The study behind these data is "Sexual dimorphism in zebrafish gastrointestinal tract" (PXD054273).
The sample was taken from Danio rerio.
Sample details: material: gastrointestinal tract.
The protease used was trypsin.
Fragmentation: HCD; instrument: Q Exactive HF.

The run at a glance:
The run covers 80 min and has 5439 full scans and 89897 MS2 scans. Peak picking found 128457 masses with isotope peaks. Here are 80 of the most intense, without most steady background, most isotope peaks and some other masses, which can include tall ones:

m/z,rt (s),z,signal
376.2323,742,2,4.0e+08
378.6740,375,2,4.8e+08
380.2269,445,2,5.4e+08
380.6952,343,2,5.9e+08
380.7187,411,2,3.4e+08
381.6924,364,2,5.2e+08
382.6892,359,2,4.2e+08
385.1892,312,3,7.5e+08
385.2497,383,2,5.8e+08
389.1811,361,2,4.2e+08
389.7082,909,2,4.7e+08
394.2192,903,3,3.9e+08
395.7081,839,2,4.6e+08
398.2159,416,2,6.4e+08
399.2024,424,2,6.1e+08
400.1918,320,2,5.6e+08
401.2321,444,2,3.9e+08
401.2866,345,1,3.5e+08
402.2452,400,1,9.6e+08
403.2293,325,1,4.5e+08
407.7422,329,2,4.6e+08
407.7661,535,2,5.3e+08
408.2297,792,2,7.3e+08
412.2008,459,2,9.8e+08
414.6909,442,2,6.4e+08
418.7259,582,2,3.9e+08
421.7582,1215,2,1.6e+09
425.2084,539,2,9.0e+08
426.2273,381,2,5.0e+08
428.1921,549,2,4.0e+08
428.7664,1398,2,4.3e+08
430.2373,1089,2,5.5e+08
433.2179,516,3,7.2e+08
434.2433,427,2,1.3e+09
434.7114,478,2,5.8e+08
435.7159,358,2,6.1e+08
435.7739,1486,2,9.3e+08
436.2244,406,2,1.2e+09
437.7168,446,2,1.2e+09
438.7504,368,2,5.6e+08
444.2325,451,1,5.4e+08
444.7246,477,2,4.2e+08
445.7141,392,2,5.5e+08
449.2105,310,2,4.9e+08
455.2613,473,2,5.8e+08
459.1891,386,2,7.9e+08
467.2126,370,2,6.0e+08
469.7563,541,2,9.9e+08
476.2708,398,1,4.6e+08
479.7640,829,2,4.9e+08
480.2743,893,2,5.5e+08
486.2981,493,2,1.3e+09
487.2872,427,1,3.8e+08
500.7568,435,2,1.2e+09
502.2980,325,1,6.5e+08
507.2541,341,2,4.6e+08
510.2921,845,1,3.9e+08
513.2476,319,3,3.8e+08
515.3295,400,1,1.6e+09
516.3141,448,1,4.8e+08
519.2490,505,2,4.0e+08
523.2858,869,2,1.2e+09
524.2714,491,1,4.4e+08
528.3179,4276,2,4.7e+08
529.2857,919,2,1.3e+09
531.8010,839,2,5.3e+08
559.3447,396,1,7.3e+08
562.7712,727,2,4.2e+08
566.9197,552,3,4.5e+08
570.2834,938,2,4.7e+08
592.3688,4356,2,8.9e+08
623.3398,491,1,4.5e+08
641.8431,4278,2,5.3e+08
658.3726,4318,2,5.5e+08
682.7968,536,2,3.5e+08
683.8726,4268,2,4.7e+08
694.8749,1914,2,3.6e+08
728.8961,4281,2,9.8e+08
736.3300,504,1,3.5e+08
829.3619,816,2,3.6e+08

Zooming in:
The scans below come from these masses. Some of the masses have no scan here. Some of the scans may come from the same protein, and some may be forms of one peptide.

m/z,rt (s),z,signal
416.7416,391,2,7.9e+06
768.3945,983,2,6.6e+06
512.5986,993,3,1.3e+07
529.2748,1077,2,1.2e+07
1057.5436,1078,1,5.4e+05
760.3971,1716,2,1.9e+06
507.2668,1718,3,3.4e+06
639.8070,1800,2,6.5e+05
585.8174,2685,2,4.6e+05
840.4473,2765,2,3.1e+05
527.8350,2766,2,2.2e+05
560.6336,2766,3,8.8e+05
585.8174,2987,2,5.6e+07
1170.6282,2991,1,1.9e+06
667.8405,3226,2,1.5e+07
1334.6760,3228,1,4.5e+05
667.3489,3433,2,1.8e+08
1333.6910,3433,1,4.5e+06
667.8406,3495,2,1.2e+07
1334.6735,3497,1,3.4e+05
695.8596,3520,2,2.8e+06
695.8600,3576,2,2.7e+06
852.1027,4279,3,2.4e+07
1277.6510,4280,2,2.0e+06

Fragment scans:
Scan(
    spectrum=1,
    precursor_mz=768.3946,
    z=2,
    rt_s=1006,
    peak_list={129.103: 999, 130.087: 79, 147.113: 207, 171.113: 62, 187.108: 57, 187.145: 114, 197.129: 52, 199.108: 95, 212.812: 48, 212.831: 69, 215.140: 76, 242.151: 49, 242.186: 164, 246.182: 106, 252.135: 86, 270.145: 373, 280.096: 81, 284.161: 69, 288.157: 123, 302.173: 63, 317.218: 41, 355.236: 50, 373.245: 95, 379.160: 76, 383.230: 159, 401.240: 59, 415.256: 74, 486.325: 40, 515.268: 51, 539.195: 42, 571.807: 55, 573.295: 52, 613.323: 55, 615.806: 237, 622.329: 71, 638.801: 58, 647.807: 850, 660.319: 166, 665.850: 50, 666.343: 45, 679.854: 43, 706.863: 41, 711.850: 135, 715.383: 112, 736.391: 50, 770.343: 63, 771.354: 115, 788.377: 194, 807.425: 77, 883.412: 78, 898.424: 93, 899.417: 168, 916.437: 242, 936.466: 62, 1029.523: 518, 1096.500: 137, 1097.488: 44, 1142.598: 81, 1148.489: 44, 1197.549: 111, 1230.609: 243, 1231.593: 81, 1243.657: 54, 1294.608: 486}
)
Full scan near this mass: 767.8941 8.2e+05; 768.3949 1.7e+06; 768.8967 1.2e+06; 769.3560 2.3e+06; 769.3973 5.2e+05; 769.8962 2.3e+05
First choice: IKPTC[Carbamidomethyl]EETM[Oxidation]LAVK, 99%
Source protein: Carboxypeptidase B (cpb1, F1QJN9)
Peaks accounted for:
129.103	y1-18
130.087	y1-17
147.113	y1
242.186	b2
246.182	y2
317.218	y3
615.806	y11-64^2+
638.801	y11-18^2+
647.807	y11^2+
679.854	y12-64^2+
711.850	y12^2+
736.391	precursor-64^2+
807.425	y7
936.466	y8
1096.500	y9
1197.549	y10
1230.609	y11-64
1294.608	y11

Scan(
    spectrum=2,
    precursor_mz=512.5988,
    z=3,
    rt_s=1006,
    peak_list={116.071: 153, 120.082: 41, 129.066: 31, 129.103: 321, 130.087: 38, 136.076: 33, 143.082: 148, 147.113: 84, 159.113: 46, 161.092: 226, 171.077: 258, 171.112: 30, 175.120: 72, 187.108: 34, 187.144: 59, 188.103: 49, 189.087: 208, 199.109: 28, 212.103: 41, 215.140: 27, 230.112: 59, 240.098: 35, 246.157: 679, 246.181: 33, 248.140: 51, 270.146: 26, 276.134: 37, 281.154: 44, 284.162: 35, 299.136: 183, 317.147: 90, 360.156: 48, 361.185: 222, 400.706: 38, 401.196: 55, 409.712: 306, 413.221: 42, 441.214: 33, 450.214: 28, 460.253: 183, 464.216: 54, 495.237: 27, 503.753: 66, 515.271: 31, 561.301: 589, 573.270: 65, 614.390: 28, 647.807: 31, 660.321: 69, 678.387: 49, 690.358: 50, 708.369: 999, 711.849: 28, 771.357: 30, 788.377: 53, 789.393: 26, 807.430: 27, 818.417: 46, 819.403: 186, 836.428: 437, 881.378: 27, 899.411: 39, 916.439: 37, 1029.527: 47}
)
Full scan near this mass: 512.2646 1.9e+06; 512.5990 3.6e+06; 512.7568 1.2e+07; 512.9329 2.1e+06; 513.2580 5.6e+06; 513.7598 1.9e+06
Same neutral mass as scan 1, in a different charge state and at about the same time. The peaks in common include that scan's y1, y2, y7, y11^2+ and y12^2+.
First choice: IKPTC[Carbamidomethyl]EETM[Oxidation]LAVK, 90%
Source protein: Carboxypeptidase B (cpb1, F1QJN9)
Peaks accounted for:
129.103	y1-18
130.087	y1-17
147.113	y1
159.113	y3^2+
246.181	y2
614.390	y6-64
647.807	y11^2+
678.387	y6
711.849	y12^2+
807.430	y7

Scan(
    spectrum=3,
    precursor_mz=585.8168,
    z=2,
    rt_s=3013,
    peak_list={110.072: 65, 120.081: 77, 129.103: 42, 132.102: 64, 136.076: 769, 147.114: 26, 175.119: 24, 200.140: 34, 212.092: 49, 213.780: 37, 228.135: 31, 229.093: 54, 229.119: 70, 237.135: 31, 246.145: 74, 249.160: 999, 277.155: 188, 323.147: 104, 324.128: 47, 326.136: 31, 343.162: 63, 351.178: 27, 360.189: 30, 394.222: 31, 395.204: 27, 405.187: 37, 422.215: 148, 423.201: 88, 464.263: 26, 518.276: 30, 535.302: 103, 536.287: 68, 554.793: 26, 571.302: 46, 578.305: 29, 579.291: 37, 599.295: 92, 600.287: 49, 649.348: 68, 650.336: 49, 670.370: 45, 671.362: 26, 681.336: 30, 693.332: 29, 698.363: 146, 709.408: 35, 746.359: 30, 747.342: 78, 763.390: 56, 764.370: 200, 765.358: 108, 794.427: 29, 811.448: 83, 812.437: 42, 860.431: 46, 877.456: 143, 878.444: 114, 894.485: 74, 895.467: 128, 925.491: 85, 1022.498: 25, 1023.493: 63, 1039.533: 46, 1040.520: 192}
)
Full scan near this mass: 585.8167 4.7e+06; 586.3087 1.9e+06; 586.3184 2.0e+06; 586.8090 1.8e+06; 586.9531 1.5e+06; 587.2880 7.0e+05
First choice: YIANHVLNNL, 99%
Source protein: Carboxypeptidase B (cpb1, F1QJN9)
Peaks accounted for:
110.072	immonium H
132.102	y1
136.076	immonium Y
228.135	y2-18
229.093	int(NN)
229.119	y2-17
237.135	int(HV)
246.145	y2
249.160	a2
277.155	b2
323.147	int(ANH)
343.162	y3-17
351.178	int(NHV)
360.189	y3
422.215	int(ANHV)
464.263	int(NHVL)
571.302	a5
599.295	b5
670.370	a6
681.336	b6-17
698.363	b6
709.408	y6
794.427	b7-17
811.448	b7
877.456	y8-17
894.485	y8
925.491	b8
1022.498	b9-17
1039.533	b9

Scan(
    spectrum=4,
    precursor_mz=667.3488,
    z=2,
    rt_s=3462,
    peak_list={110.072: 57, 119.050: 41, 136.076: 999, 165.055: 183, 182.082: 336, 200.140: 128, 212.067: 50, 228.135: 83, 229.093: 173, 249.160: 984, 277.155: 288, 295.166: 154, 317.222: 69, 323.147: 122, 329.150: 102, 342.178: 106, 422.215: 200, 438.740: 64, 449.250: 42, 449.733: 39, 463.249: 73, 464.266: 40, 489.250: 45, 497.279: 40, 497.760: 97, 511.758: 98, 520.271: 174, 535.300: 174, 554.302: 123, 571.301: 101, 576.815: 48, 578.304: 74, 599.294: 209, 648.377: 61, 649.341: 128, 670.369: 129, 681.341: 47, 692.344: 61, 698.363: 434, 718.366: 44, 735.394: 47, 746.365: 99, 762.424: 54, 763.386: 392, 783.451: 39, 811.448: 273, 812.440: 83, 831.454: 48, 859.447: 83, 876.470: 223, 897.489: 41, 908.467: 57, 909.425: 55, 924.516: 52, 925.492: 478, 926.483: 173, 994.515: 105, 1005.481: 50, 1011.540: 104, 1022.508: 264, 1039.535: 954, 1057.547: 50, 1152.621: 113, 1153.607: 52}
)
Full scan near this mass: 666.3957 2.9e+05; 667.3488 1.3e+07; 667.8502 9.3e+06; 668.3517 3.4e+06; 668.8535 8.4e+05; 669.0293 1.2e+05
Against scan 3, the neutral mass is about 163.06 Da heavier. Shared peaks include scan 3's b2, b5, b6, b7, b8 and b9. Moved by the same mass: that scan's y1 to 295.166 (y2 here), y8 to 1057.547 (y9 here).
First choice: YIANHVLNNLY, 99%
Source protein: Carboxypeptidase B (cpb1, F1QJN9)
Peaks accounted for:
110.072	immonium H
136.076	immonium Y
182.082	y1
200.140	int(LN-28)
228.135	int(LN)
229.093	int(NN)
249.160	a2
277.155	b2
295.166	y2
323.147	int(ANH)
342.178	int(LNN)
422.215	int(ANHV)
463.249	b8^2+
464.266	int(NHVL)
511.758	b9-17^2+
520.271	b9^2+
571.301	a5
576.815	b10^2+
599.294	b5
670.369	a6
681.341	b6-17
698.363	b6
783.451	a7
811.448	b7
908.467	b8-17
925.492	b8
1011.540	a9
1022.508	b9-17
1039.535	b9
1057.547	y9
1152.621	b10
1153.607	y10-17

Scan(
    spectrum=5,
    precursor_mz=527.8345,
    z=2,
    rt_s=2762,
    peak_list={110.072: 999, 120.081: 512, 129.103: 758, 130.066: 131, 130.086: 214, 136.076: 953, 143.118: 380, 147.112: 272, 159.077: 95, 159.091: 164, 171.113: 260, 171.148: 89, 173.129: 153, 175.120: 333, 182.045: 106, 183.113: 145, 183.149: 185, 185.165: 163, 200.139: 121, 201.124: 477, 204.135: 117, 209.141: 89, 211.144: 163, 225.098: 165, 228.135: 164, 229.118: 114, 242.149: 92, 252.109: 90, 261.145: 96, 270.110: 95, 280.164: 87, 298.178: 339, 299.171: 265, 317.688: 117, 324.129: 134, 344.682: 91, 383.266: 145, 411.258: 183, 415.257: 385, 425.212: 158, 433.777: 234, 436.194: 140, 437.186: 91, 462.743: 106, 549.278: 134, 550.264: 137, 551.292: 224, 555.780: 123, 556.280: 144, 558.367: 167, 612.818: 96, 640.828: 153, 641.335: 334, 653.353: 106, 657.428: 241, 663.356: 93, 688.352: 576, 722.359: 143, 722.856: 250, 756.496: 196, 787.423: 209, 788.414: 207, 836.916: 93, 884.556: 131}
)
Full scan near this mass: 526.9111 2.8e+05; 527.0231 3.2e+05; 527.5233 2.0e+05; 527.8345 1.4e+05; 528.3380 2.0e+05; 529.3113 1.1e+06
First choice: AVQVVGALIGK, 99%
Source protein: COP9 signalosome complex subunit 6 isoform X1 (cops6, A0AC58H6A9)
Peaks accounted for:
129.103	y1-18
130.086	y1-17
143.118	a2
147.112	y1
171.113	b2
204.135	y2
299.171	b3
558.367	y6
657.428	y7
756.496	y8
884.556	y9
Probably mixed in: LPSHNIYGLGEHVHQTFR/4 at m/z 527.02, with y1 175.120, b2 211.144, b3 298.178, b5 549.278, y4 551.292, y5 688.352, y6 787.423

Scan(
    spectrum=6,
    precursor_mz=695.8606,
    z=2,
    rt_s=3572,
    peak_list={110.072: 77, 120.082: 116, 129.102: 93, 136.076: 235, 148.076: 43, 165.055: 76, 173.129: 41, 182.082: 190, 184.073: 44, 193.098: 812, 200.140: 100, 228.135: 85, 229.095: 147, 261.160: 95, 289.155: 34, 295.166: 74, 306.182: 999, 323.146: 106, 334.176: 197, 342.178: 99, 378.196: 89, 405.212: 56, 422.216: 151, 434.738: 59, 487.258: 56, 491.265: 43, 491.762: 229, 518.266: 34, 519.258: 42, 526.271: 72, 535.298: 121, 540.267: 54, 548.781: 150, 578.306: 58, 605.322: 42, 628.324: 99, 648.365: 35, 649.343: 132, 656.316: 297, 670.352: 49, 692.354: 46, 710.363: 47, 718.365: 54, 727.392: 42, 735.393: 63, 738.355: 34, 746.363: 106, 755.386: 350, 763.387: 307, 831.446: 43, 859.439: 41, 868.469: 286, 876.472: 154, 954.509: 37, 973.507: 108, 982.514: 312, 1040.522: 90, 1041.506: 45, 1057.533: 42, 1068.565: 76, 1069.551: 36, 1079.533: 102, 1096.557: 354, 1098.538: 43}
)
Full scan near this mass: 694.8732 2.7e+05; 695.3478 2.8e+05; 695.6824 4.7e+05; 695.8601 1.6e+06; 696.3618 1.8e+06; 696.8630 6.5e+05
Against scan 4, this peptide measures about 57.02 Da heavier. Recurring here: that scan's y1 and y2. Shifted by that mass: scan 4's b2 to 334.176, b5 to 656.316, b6 to 755.386, b7 to 868.469, b8 to 982.514.
First choice: [Carbamidomethyl]-YIANHVLNNLY, 65%
Source protein: Carboxypeptidase B (cpb1, F1QJN9), if the peptide is right
Peaks accounted for:
110.072	immonium H
136.076	immonium Y
182.082	y1
193.098	a1
200.140	int(LN-28)
228.135	int(LN)
229.095	int(NN)
295.166	y2
306.182	a2
323.146	int(ANH)
334.176	b2
342.178	int(LNN)
378.196	b6^2+
405.212	b3
422.216	int(ANHV)
434.738	b7^2+
491.265	a4
491.762	b8^2+
519.258	b4
540.267	b9-17^2+
548.781	b9^2+
605.322	b10^2+
628.324	a5
656.316	b5
727.392	a6
738.355	b6-17
755.386	b6
868.469	b7
982.514	b8
1040.522	y9-17
1068.565	a9
1079.533	b9-17
1096.557	b9

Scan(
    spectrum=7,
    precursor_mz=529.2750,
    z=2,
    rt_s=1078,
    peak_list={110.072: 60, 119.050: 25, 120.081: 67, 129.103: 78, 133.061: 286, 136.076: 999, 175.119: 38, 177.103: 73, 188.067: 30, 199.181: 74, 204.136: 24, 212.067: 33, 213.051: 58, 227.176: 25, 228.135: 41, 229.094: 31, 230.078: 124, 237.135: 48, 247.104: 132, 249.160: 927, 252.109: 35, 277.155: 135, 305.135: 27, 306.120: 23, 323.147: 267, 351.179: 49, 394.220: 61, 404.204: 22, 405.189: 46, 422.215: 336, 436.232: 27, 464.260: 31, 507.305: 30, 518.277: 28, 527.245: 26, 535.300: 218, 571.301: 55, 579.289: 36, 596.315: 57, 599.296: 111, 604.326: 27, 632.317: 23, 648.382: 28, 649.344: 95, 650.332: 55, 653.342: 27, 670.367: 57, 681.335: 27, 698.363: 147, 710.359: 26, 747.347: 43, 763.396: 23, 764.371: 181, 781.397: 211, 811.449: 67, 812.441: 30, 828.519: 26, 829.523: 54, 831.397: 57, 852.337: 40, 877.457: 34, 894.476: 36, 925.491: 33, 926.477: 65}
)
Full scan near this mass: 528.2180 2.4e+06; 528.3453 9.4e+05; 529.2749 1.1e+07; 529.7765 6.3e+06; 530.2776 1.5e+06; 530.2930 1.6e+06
Against scan 3, the neutral mass is about 113.08 Da lighter. Recurring here: that scan's b2, b5, b6, b7 and b8. Moved by the same mass: that scan's y2 to 133.061 (y1 here), y3 to 247.104 (y2 here), y6 to 596.315 (y5 here), y8 to 781.397 (y7 here).
First choice: YIANHVLNN, 99%
Source protein: Carboxypeptidase B (cpb1, F1QJN9)
Peaks accounted for:
110.072	immonium H
133.061	y1
136.076	immonium Y
228.135	int(LN)
229.094	y2-18
230.078	y2-17
237.135	int(HV)
247.104	y2
249.160	a2
252.109	int(NH)
277.155	b2
323.147	int(ANH)
351.179	int(NHV)
422.215	int(ANHV)
436.232	int(IANH)
464.260	int(NHVL)
571.301	a5
579.289	y5-17
596.315	y5
599.296	b5
670.367	a6
681.335	b6-17
698.363	b6
710.359	y6
764.371	y7-17
781.397	y7
811.449	b7
877.457	y8-17
894.476	y8
925.491	b8

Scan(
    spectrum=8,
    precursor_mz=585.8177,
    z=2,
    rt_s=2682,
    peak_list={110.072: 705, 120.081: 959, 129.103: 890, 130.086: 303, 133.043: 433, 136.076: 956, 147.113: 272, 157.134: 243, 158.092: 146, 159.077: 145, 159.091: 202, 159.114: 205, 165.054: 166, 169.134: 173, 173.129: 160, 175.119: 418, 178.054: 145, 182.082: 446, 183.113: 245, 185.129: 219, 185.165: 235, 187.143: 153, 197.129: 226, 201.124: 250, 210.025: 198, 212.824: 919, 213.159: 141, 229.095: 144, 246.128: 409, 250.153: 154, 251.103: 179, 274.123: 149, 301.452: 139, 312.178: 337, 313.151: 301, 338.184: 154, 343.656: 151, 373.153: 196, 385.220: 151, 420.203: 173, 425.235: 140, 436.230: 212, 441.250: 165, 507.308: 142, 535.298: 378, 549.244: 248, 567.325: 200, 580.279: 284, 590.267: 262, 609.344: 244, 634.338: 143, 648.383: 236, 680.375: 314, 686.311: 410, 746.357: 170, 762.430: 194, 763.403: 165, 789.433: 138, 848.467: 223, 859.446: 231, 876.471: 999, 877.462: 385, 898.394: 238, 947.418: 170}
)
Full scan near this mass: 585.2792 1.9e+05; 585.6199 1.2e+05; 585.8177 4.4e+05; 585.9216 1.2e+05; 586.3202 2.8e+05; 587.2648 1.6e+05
Relative to scan 4, the neutral mass is about 163.06 Da lighter. Shared peaks include that scan's y1. Moved by the same mass: that scan's b5 to 436.230 (b4 here), b6 to 535.298 (b5 here), b7 to 648.383 (b6 here), b8 to 762.430 (b7 here), b9 to 876.471 (b8 here).
First choice: IANHVLNNLY, 99%
Source protein: Carboxypeptidase B (cpb1, F1QJN9)
Peaks accounted for:
110.072	immonium H
136.076	immonium Y
157.134	a2
182.082	y1
185.129	b2
436.230	b4
507.308	a5
535.298	b5
648.383	b6
762.430	b7
859.446	b8-17
876.471	b8

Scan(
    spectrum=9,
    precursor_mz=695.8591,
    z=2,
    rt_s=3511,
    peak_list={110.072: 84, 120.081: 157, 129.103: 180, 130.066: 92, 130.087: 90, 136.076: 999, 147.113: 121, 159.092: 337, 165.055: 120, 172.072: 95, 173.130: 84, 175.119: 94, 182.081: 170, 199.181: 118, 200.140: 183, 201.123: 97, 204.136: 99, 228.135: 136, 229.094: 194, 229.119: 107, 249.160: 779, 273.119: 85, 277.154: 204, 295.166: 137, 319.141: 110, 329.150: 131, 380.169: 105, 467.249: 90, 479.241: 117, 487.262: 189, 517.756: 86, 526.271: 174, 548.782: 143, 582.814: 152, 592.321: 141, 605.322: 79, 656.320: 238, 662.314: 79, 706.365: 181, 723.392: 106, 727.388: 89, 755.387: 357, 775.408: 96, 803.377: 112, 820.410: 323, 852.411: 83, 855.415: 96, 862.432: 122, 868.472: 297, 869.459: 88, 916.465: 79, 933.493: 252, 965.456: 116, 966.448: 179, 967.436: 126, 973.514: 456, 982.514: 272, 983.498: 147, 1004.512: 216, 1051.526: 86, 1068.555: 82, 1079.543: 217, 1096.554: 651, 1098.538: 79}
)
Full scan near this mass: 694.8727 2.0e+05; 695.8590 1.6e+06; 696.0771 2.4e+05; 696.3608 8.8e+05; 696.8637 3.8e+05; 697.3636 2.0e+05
Relative to scan 4, the neutral mass is about 57.02 Da heavier. Shared peaks include that scan's b2, y1 and y2. Shifted by that mass: scan 4's b5 to 656.320, b6 to 755.387, b7 to 868.472, b8 to 982.514, b9 to 1096.554.
First choice: YIANH[Carbamidomethyl]VLNNLY, 70%
Source protein: Carboxypeptidase B (cpb1, F1QJN9), if the peptide is right
Peaks accounted for:
110.072	immonium H
136.076	immonium Y
182.081	y1
200.140	int(LN-28)
228.135	int(LN)
229.094	int(NN)
249.160	a2
277.154	b2
295.166	y2
380.169	int(ANH[Carbamidomethyl])
479.241	int(ANH[Carbamidomethyl]V)
548.782	b9^2+
605.322	b10^2+
656.320	b5
727.388	a6
755.387	b6
868.472	b7
982.514	b8
1068.555	a9
1079.543	b9-17
1096.554	b9

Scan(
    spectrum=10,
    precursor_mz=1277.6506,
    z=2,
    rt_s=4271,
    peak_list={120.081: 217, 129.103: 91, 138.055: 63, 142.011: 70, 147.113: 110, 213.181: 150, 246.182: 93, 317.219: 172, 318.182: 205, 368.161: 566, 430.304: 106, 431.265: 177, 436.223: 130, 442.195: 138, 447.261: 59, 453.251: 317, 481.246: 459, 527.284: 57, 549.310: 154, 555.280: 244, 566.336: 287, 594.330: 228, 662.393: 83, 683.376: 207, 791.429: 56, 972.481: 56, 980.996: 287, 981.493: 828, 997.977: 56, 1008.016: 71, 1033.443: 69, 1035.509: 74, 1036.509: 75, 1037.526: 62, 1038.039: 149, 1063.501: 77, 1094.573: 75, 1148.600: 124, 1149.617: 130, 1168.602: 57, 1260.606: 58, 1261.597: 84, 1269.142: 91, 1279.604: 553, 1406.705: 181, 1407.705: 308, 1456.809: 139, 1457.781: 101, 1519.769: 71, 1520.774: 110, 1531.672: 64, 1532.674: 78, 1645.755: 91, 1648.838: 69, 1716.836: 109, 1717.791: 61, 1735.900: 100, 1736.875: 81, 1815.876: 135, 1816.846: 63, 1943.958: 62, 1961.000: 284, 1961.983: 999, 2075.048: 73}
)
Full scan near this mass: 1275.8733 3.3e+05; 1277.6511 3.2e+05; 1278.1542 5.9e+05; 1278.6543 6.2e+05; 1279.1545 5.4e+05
Compared with scan 1, this peptide measures about 1018.51 Da heavier. Shared peaks include that scan's y1, y2 and y3.
First choice: YGFLLPESQIKPTC[Carbamidomethyl]EETMLAVK, 99%
Source protein: Carboxypeptidase B (cpb1, F1QJN9)
Peaks accounted for:
120.081	immonium F
129.103	y1-18
147.113	y1
246.182	y2
317.219	y3
318.182	int(GFL)
368.161	b3
430.304	y4
431.265	int(GFLL)
442.195	int(PESQ)
453.251	a4
481.246	b4
555.280	int(PESQI)
566.336	a5
594.330	b5
662.393	y6
683.376	int(PESQIK)
791.429	y7
972.481	y17-17^2+
980.996	y17^2+
1035.509	b9
1036.509	b9 isotope
1037.526	y18^2+
1148.600	b10
1260.606	y11-18
1269.142	precursor-17^2+
1406.705	y12
1407.705	y12 isotope
1457.781	b13-17
1943.958	y17-17

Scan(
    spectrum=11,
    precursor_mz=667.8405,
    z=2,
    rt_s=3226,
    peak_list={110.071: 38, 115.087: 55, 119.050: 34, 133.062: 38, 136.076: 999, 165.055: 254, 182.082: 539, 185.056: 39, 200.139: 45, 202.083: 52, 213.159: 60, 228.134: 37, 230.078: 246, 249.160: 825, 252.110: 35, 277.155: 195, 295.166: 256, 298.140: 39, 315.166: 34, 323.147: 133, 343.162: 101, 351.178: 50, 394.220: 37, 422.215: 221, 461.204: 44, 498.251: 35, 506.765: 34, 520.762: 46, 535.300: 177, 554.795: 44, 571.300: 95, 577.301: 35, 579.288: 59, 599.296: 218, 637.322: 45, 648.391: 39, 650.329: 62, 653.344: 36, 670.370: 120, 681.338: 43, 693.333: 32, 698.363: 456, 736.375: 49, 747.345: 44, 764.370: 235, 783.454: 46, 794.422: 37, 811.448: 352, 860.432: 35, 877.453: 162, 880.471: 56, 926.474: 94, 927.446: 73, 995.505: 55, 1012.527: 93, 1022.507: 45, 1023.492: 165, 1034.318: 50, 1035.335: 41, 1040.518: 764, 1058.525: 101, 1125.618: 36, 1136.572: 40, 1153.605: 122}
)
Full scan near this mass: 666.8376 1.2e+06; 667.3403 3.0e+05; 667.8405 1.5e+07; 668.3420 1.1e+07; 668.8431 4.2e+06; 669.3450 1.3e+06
Relative to scan 4, the neutral mass is about 0.98 Da heavier. The peaks in common include that scan's b2, b5, b6, b7, y1 and y2. Shifted by that mass, divided by the ion's charge: scan 4's b8 to 926.474, b9 to 1040.518, b9^2+ to 520.762, b10 to 1153.605, b10^2+ to 577.301.
First choice: YIANHVLN[Deamidated]NLY, 95%
Source protein: Carboxypeptidase B (cpb1, F1QJN9)
Peaks accounted for:
110.071	immonium H
136.076	immonium Y
182.082	y1
200.139	int(NL-28)
202.083	int(N[Deamidated]N-28)
213.159	int(VL)
228.134	int(NL)
230.078	int(N[Deamidated]N)
249.160	a2
252.110	int(NH)
277.155	b2
295.166	y2
323.147	int(ANH)
343.162	int(LN[Deamidated]N)
351.178	int(NHV)
422.215	int(ANHV)
520.762	b9^2+
571.300	a5
577.301	b10^2+
599.296	b5
637.322	y5
670.370	a6
681.338	b6-17
698.363	b6
783.454	a7
794.422	b7-17
811.448	b7
926.474	b8
1012.527	a9
1022.507	b9-18
1023.492	b9-17
1040.518	b9
1058.525	y9
1136.572	b10-17
1153.605	b10

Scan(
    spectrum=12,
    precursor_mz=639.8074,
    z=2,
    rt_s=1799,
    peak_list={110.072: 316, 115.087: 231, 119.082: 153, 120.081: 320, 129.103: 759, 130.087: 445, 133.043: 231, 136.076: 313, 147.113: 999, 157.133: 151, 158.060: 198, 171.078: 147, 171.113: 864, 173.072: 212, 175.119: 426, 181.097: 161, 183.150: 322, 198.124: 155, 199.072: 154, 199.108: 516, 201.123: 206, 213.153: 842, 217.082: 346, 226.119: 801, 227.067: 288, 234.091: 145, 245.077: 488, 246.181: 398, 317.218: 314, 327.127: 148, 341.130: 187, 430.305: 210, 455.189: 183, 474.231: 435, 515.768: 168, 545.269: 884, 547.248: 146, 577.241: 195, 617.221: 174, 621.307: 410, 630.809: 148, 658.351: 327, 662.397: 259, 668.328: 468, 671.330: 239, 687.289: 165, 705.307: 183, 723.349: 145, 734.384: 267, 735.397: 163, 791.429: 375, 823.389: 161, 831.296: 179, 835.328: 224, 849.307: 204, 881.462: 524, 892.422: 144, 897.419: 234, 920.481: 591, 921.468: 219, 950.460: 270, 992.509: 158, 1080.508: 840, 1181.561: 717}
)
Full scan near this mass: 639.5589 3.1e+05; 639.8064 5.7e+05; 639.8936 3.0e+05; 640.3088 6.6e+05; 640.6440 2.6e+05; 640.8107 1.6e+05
Compared with scan 10, the neutral mass is about 1275.69 Da lighter. The peaks in common include that scan's y1, y2, y3, y4, y6 and y7.
First choice: PTC[Carbamidomethyl]EETMLAVK, 99%
Source protein: Carboxypeptidase B (cpb1, F1QJN9)
Peaks accounted for:
129.103	y1-18
130.087	y1-17
133.043	immonium C(cam)
147.113	y1
171.113	a2
181.097	b2-18
199.108	b2
246.181	y2
317.218	y3
341.130	b3-18
430.305	y4
617.221	b5
630.809	precursor-18^2+
662.397	y6
791.429	y7
831.296	b7-18
849.307	b7
920.481	y8
1080.508	y9
1181.561	y10

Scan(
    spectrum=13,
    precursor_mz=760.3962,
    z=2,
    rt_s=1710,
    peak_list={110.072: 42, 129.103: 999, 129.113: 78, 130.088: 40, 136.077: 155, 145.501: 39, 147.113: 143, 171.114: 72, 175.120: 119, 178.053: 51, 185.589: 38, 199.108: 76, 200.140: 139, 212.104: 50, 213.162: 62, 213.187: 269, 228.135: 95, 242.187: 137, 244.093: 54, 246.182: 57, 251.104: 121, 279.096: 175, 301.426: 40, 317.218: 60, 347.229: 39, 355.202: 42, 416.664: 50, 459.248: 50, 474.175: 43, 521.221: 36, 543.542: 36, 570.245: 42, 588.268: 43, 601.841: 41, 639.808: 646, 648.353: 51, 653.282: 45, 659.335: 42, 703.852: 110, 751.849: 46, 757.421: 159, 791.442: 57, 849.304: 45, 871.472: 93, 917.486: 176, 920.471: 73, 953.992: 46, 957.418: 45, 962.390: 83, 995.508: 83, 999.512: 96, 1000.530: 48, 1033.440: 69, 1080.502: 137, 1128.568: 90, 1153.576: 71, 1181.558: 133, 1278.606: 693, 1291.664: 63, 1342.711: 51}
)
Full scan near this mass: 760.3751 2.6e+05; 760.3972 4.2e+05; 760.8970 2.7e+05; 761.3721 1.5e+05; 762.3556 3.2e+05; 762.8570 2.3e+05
Relative to scan 2, this peptide measures about 16.00 Da lighter. Shared peaks include scan 2's y1 and y2. Moved by the same mass, divided by the ion's charge: scan 2's y7 to 791.442, y11^2+ to 639.808, y12^2+ to 703.852.
First choice: IKPTC[Carbamidomethyl]EETMLAVK, 99%
Source protein: Carboxypeptidase B (cpb1, F1QJN9)
Peaks accounted for:
129.103	y1-18
130.088	y1-17
147.113	y1
242.187	b2
246.182	y2
317.218	y3
639.808	y11^2+
703.852	y12^2+
791.442	y7
920.471	y8
1080.502	y9
1181.558	y10
1278.606	y11

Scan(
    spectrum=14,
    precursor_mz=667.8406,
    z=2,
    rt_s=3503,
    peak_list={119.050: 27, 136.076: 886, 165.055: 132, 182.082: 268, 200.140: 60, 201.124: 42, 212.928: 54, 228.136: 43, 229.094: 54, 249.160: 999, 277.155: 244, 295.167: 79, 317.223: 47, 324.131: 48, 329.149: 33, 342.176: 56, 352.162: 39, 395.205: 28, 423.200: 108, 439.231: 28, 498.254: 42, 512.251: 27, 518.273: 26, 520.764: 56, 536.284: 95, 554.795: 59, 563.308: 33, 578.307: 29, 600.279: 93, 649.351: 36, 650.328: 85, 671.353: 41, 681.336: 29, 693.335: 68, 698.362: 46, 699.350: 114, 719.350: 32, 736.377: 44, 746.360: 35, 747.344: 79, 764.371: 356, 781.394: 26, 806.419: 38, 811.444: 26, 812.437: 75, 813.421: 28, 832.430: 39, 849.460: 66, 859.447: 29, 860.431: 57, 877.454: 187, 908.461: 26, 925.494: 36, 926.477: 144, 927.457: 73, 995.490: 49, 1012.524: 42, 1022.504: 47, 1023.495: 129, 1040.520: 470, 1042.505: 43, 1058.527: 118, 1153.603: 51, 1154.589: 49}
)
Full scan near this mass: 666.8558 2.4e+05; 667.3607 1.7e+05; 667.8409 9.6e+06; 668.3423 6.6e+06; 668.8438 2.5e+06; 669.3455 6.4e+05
The same precursor as scan 11, but 5 min later. A modification may sit on another residue here, which would move the fragments between the two sites. Shared peaks include that scan's b2, b8, b9, b9^2+, b10, y1, y2 and y9.
First choice: YIAN[Deamidated]HVLNNLY, 95%
Source protein: Carboxypeptidase B (cpb1, F1QJN9)
Peaks accounted for:
136.076	immonium Y
182.082	y1
200.140	int(LN-28)
228.136	int(LN)
229.094	int(NN)
249.160	a2
277.155	b2
295.167	y2
324.131	int(AN[Deamidated]H)
342.176	int(LNN)
352.162	int(N[Deamidated]HV)
423.200	int(AN[Deamidated]HV)
512.251	b9-17^2+
520.764	b9^2+
600.279	b5
671.353	a6
681.336	b6-18
699.350	b6
812.437	b7
908.461	b8-18
926.477	b8
1012.524	a9
1022.504	b9-18
1023.495	b9-17
1040.520	b9
1058.527	y9
1153.603	b10
1154.589	y10-17

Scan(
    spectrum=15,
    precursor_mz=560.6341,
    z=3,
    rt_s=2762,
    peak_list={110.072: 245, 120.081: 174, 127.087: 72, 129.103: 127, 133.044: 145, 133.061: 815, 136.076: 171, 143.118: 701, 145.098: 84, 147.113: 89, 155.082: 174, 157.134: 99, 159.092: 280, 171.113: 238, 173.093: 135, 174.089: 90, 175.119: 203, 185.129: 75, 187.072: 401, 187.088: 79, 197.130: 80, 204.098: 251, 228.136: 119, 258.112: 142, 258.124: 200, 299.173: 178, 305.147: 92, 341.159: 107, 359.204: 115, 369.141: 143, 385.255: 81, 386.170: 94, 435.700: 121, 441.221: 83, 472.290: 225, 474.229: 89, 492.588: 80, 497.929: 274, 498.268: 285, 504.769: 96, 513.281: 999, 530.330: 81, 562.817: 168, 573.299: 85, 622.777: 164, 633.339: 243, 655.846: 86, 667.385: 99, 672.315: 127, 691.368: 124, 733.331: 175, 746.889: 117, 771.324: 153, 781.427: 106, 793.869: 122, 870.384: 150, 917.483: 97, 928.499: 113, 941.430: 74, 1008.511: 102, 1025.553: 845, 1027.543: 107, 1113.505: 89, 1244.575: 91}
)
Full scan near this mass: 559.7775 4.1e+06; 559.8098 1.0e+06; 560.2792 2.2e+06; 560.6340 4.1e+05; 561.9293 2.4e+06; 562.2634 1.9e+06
First choice: AVQAGEVPFNHEILR, 99%
Source protein: COP9 signalosome complex subunit 6 isoform X1 (cops6, A0AC58H6A9)
Peaks accounted for:
110.072	immonium H
120.081	immonium F
143.118	a2
171.113	b2
175.119	y1
299.173	b3
386.170	int(QAGE)
504.769	y8-17^2+
513.281	y8^2+
530.330	y4
562.817	y9^2+
655.846	y11^2+
667.385	y5
691.368	y12^2+
746.889	y13-17^2+
781.427	y6
928.499	y7
1025.553	y8

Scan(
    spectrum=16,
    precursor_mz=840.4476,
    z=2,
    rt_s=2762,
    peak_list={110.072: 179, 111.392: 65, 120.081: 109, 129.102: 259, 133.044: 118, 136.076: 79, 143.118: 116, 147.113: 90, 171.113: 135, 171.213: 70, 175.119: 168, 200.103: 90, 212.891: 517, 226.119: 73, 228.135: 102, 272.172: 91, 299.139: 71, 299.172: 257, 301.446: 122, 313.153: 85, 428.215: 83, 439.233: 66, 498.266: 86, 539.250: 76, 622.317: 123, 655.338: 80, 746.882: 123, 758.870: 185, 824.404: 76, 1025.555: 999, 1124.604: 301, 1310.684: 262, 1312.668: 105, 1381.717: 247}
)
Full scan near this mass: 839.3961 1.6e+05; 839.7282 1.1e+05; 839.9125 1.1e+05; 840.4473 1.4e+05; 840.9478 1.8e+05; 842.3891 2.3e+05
Same neutral mass as scan 15, in a different charge state and at about the same time. The peaks in common include that scan's b2, b3, y1 and y8.
First choice: AVQAGEVPFNHEILR, 90%
Source protein: COP9 signalosome complex subunit 6 isoform X1 (cops6, A0AC58H6A9)
Peaks accounted for:
110.072	immonium H
120.081	immonium F
143.118	a2
171.113	b2
175.119	y1
200.103	int(QA)
228.135	int(VQ)
299.172	b3
539.250	b6-17
655.338	b7
746.882	y13-17^2+
1025.555	y8
1310.684	y11
1381.717	y12

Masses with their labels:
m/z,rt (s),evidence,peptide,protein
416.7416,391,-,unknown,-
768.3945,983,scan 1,IKPTC[Carbamidomethyl]EETM[Oxidation]LAVK,cpb1
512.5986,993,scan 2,IKPTC[Carbamidomethyl]EETM[Oxidation]LAVK,cpb1
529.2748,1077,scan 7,YIANHVLNN,cpb1
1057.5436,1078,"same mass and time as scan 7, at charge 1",YIANHVLNN,cpb1
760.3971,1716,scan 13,IKPTC[Carbamidomethyl]EETMLAVK,cpb1
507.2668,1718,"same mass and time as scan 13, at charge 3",IKPTC[Carbamidomethyl]EETMLAVK,cpb1
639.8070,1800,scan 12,PTC[Carbamidomethyl]EETMLAVK,cpb1
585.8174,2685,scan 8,IANHVLNNLY,cpb1
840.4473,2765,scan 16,AVQAGEVPFNHEILR,cops6
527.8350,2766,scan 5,AVQVVGALIGK,cops6
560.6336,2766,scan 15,AVQAGEVPFNHEILR,cops6
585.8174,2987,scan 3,YIANHVLNNL,cpb1
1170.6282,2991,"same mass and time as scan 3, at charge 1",YIANHVLNNL,cpb1
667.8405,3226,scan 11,YIANHVLN[Deamidated]NLY,cpb1
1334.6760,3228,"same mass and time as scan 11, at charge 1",YIANHVLN[Deamidated]NLY,cpb1
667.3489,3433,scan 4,YIANHVLNNLY,cpb1
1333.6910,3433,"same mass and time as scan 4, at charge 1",YIANHVLNNLY,cpb1
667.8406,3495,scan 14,YIAN[Deamidated]HVLNNLY,cpb1
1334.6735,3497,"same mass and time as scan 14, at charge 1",YIAN[Deamidated]HVLNNLY,cpb1
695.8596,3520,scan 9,YIANH[Carbamidomethyl]VLNNLY (uncertain),"cpb1, if the peptide is right"
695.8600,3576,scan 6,[Carbamidomethyl]-YIANHVLNNLY (uncertain),"cpb1, if the peptide is right"
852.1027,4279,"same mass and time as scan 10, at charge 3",YGFLLPESQIKPTC[Carbamidomethyl]EETMLAVK,cpb1
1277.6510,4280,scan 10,YGFLLPESQIKPTC[Carbamidomethyl]EETMLAVK,cpb1

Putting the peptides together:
- Scans 1, 2, 3, 4, 7, 8, 10, 11, 12, 13 and 14: 7 peptides of Carboxypeptidase B (cpb1, F1QJN9). These scans cover residues 384-416 of its 416 residues. Scans 6 and 9 may belong here too.
- Scans 5, 15 and 16: 2 peptides of COP9 signalosome complex subunit 6 isoform X1 (cops6, A0AC58H6A9). These scans cover residues 54-64 and 233-247 of its 316 residues.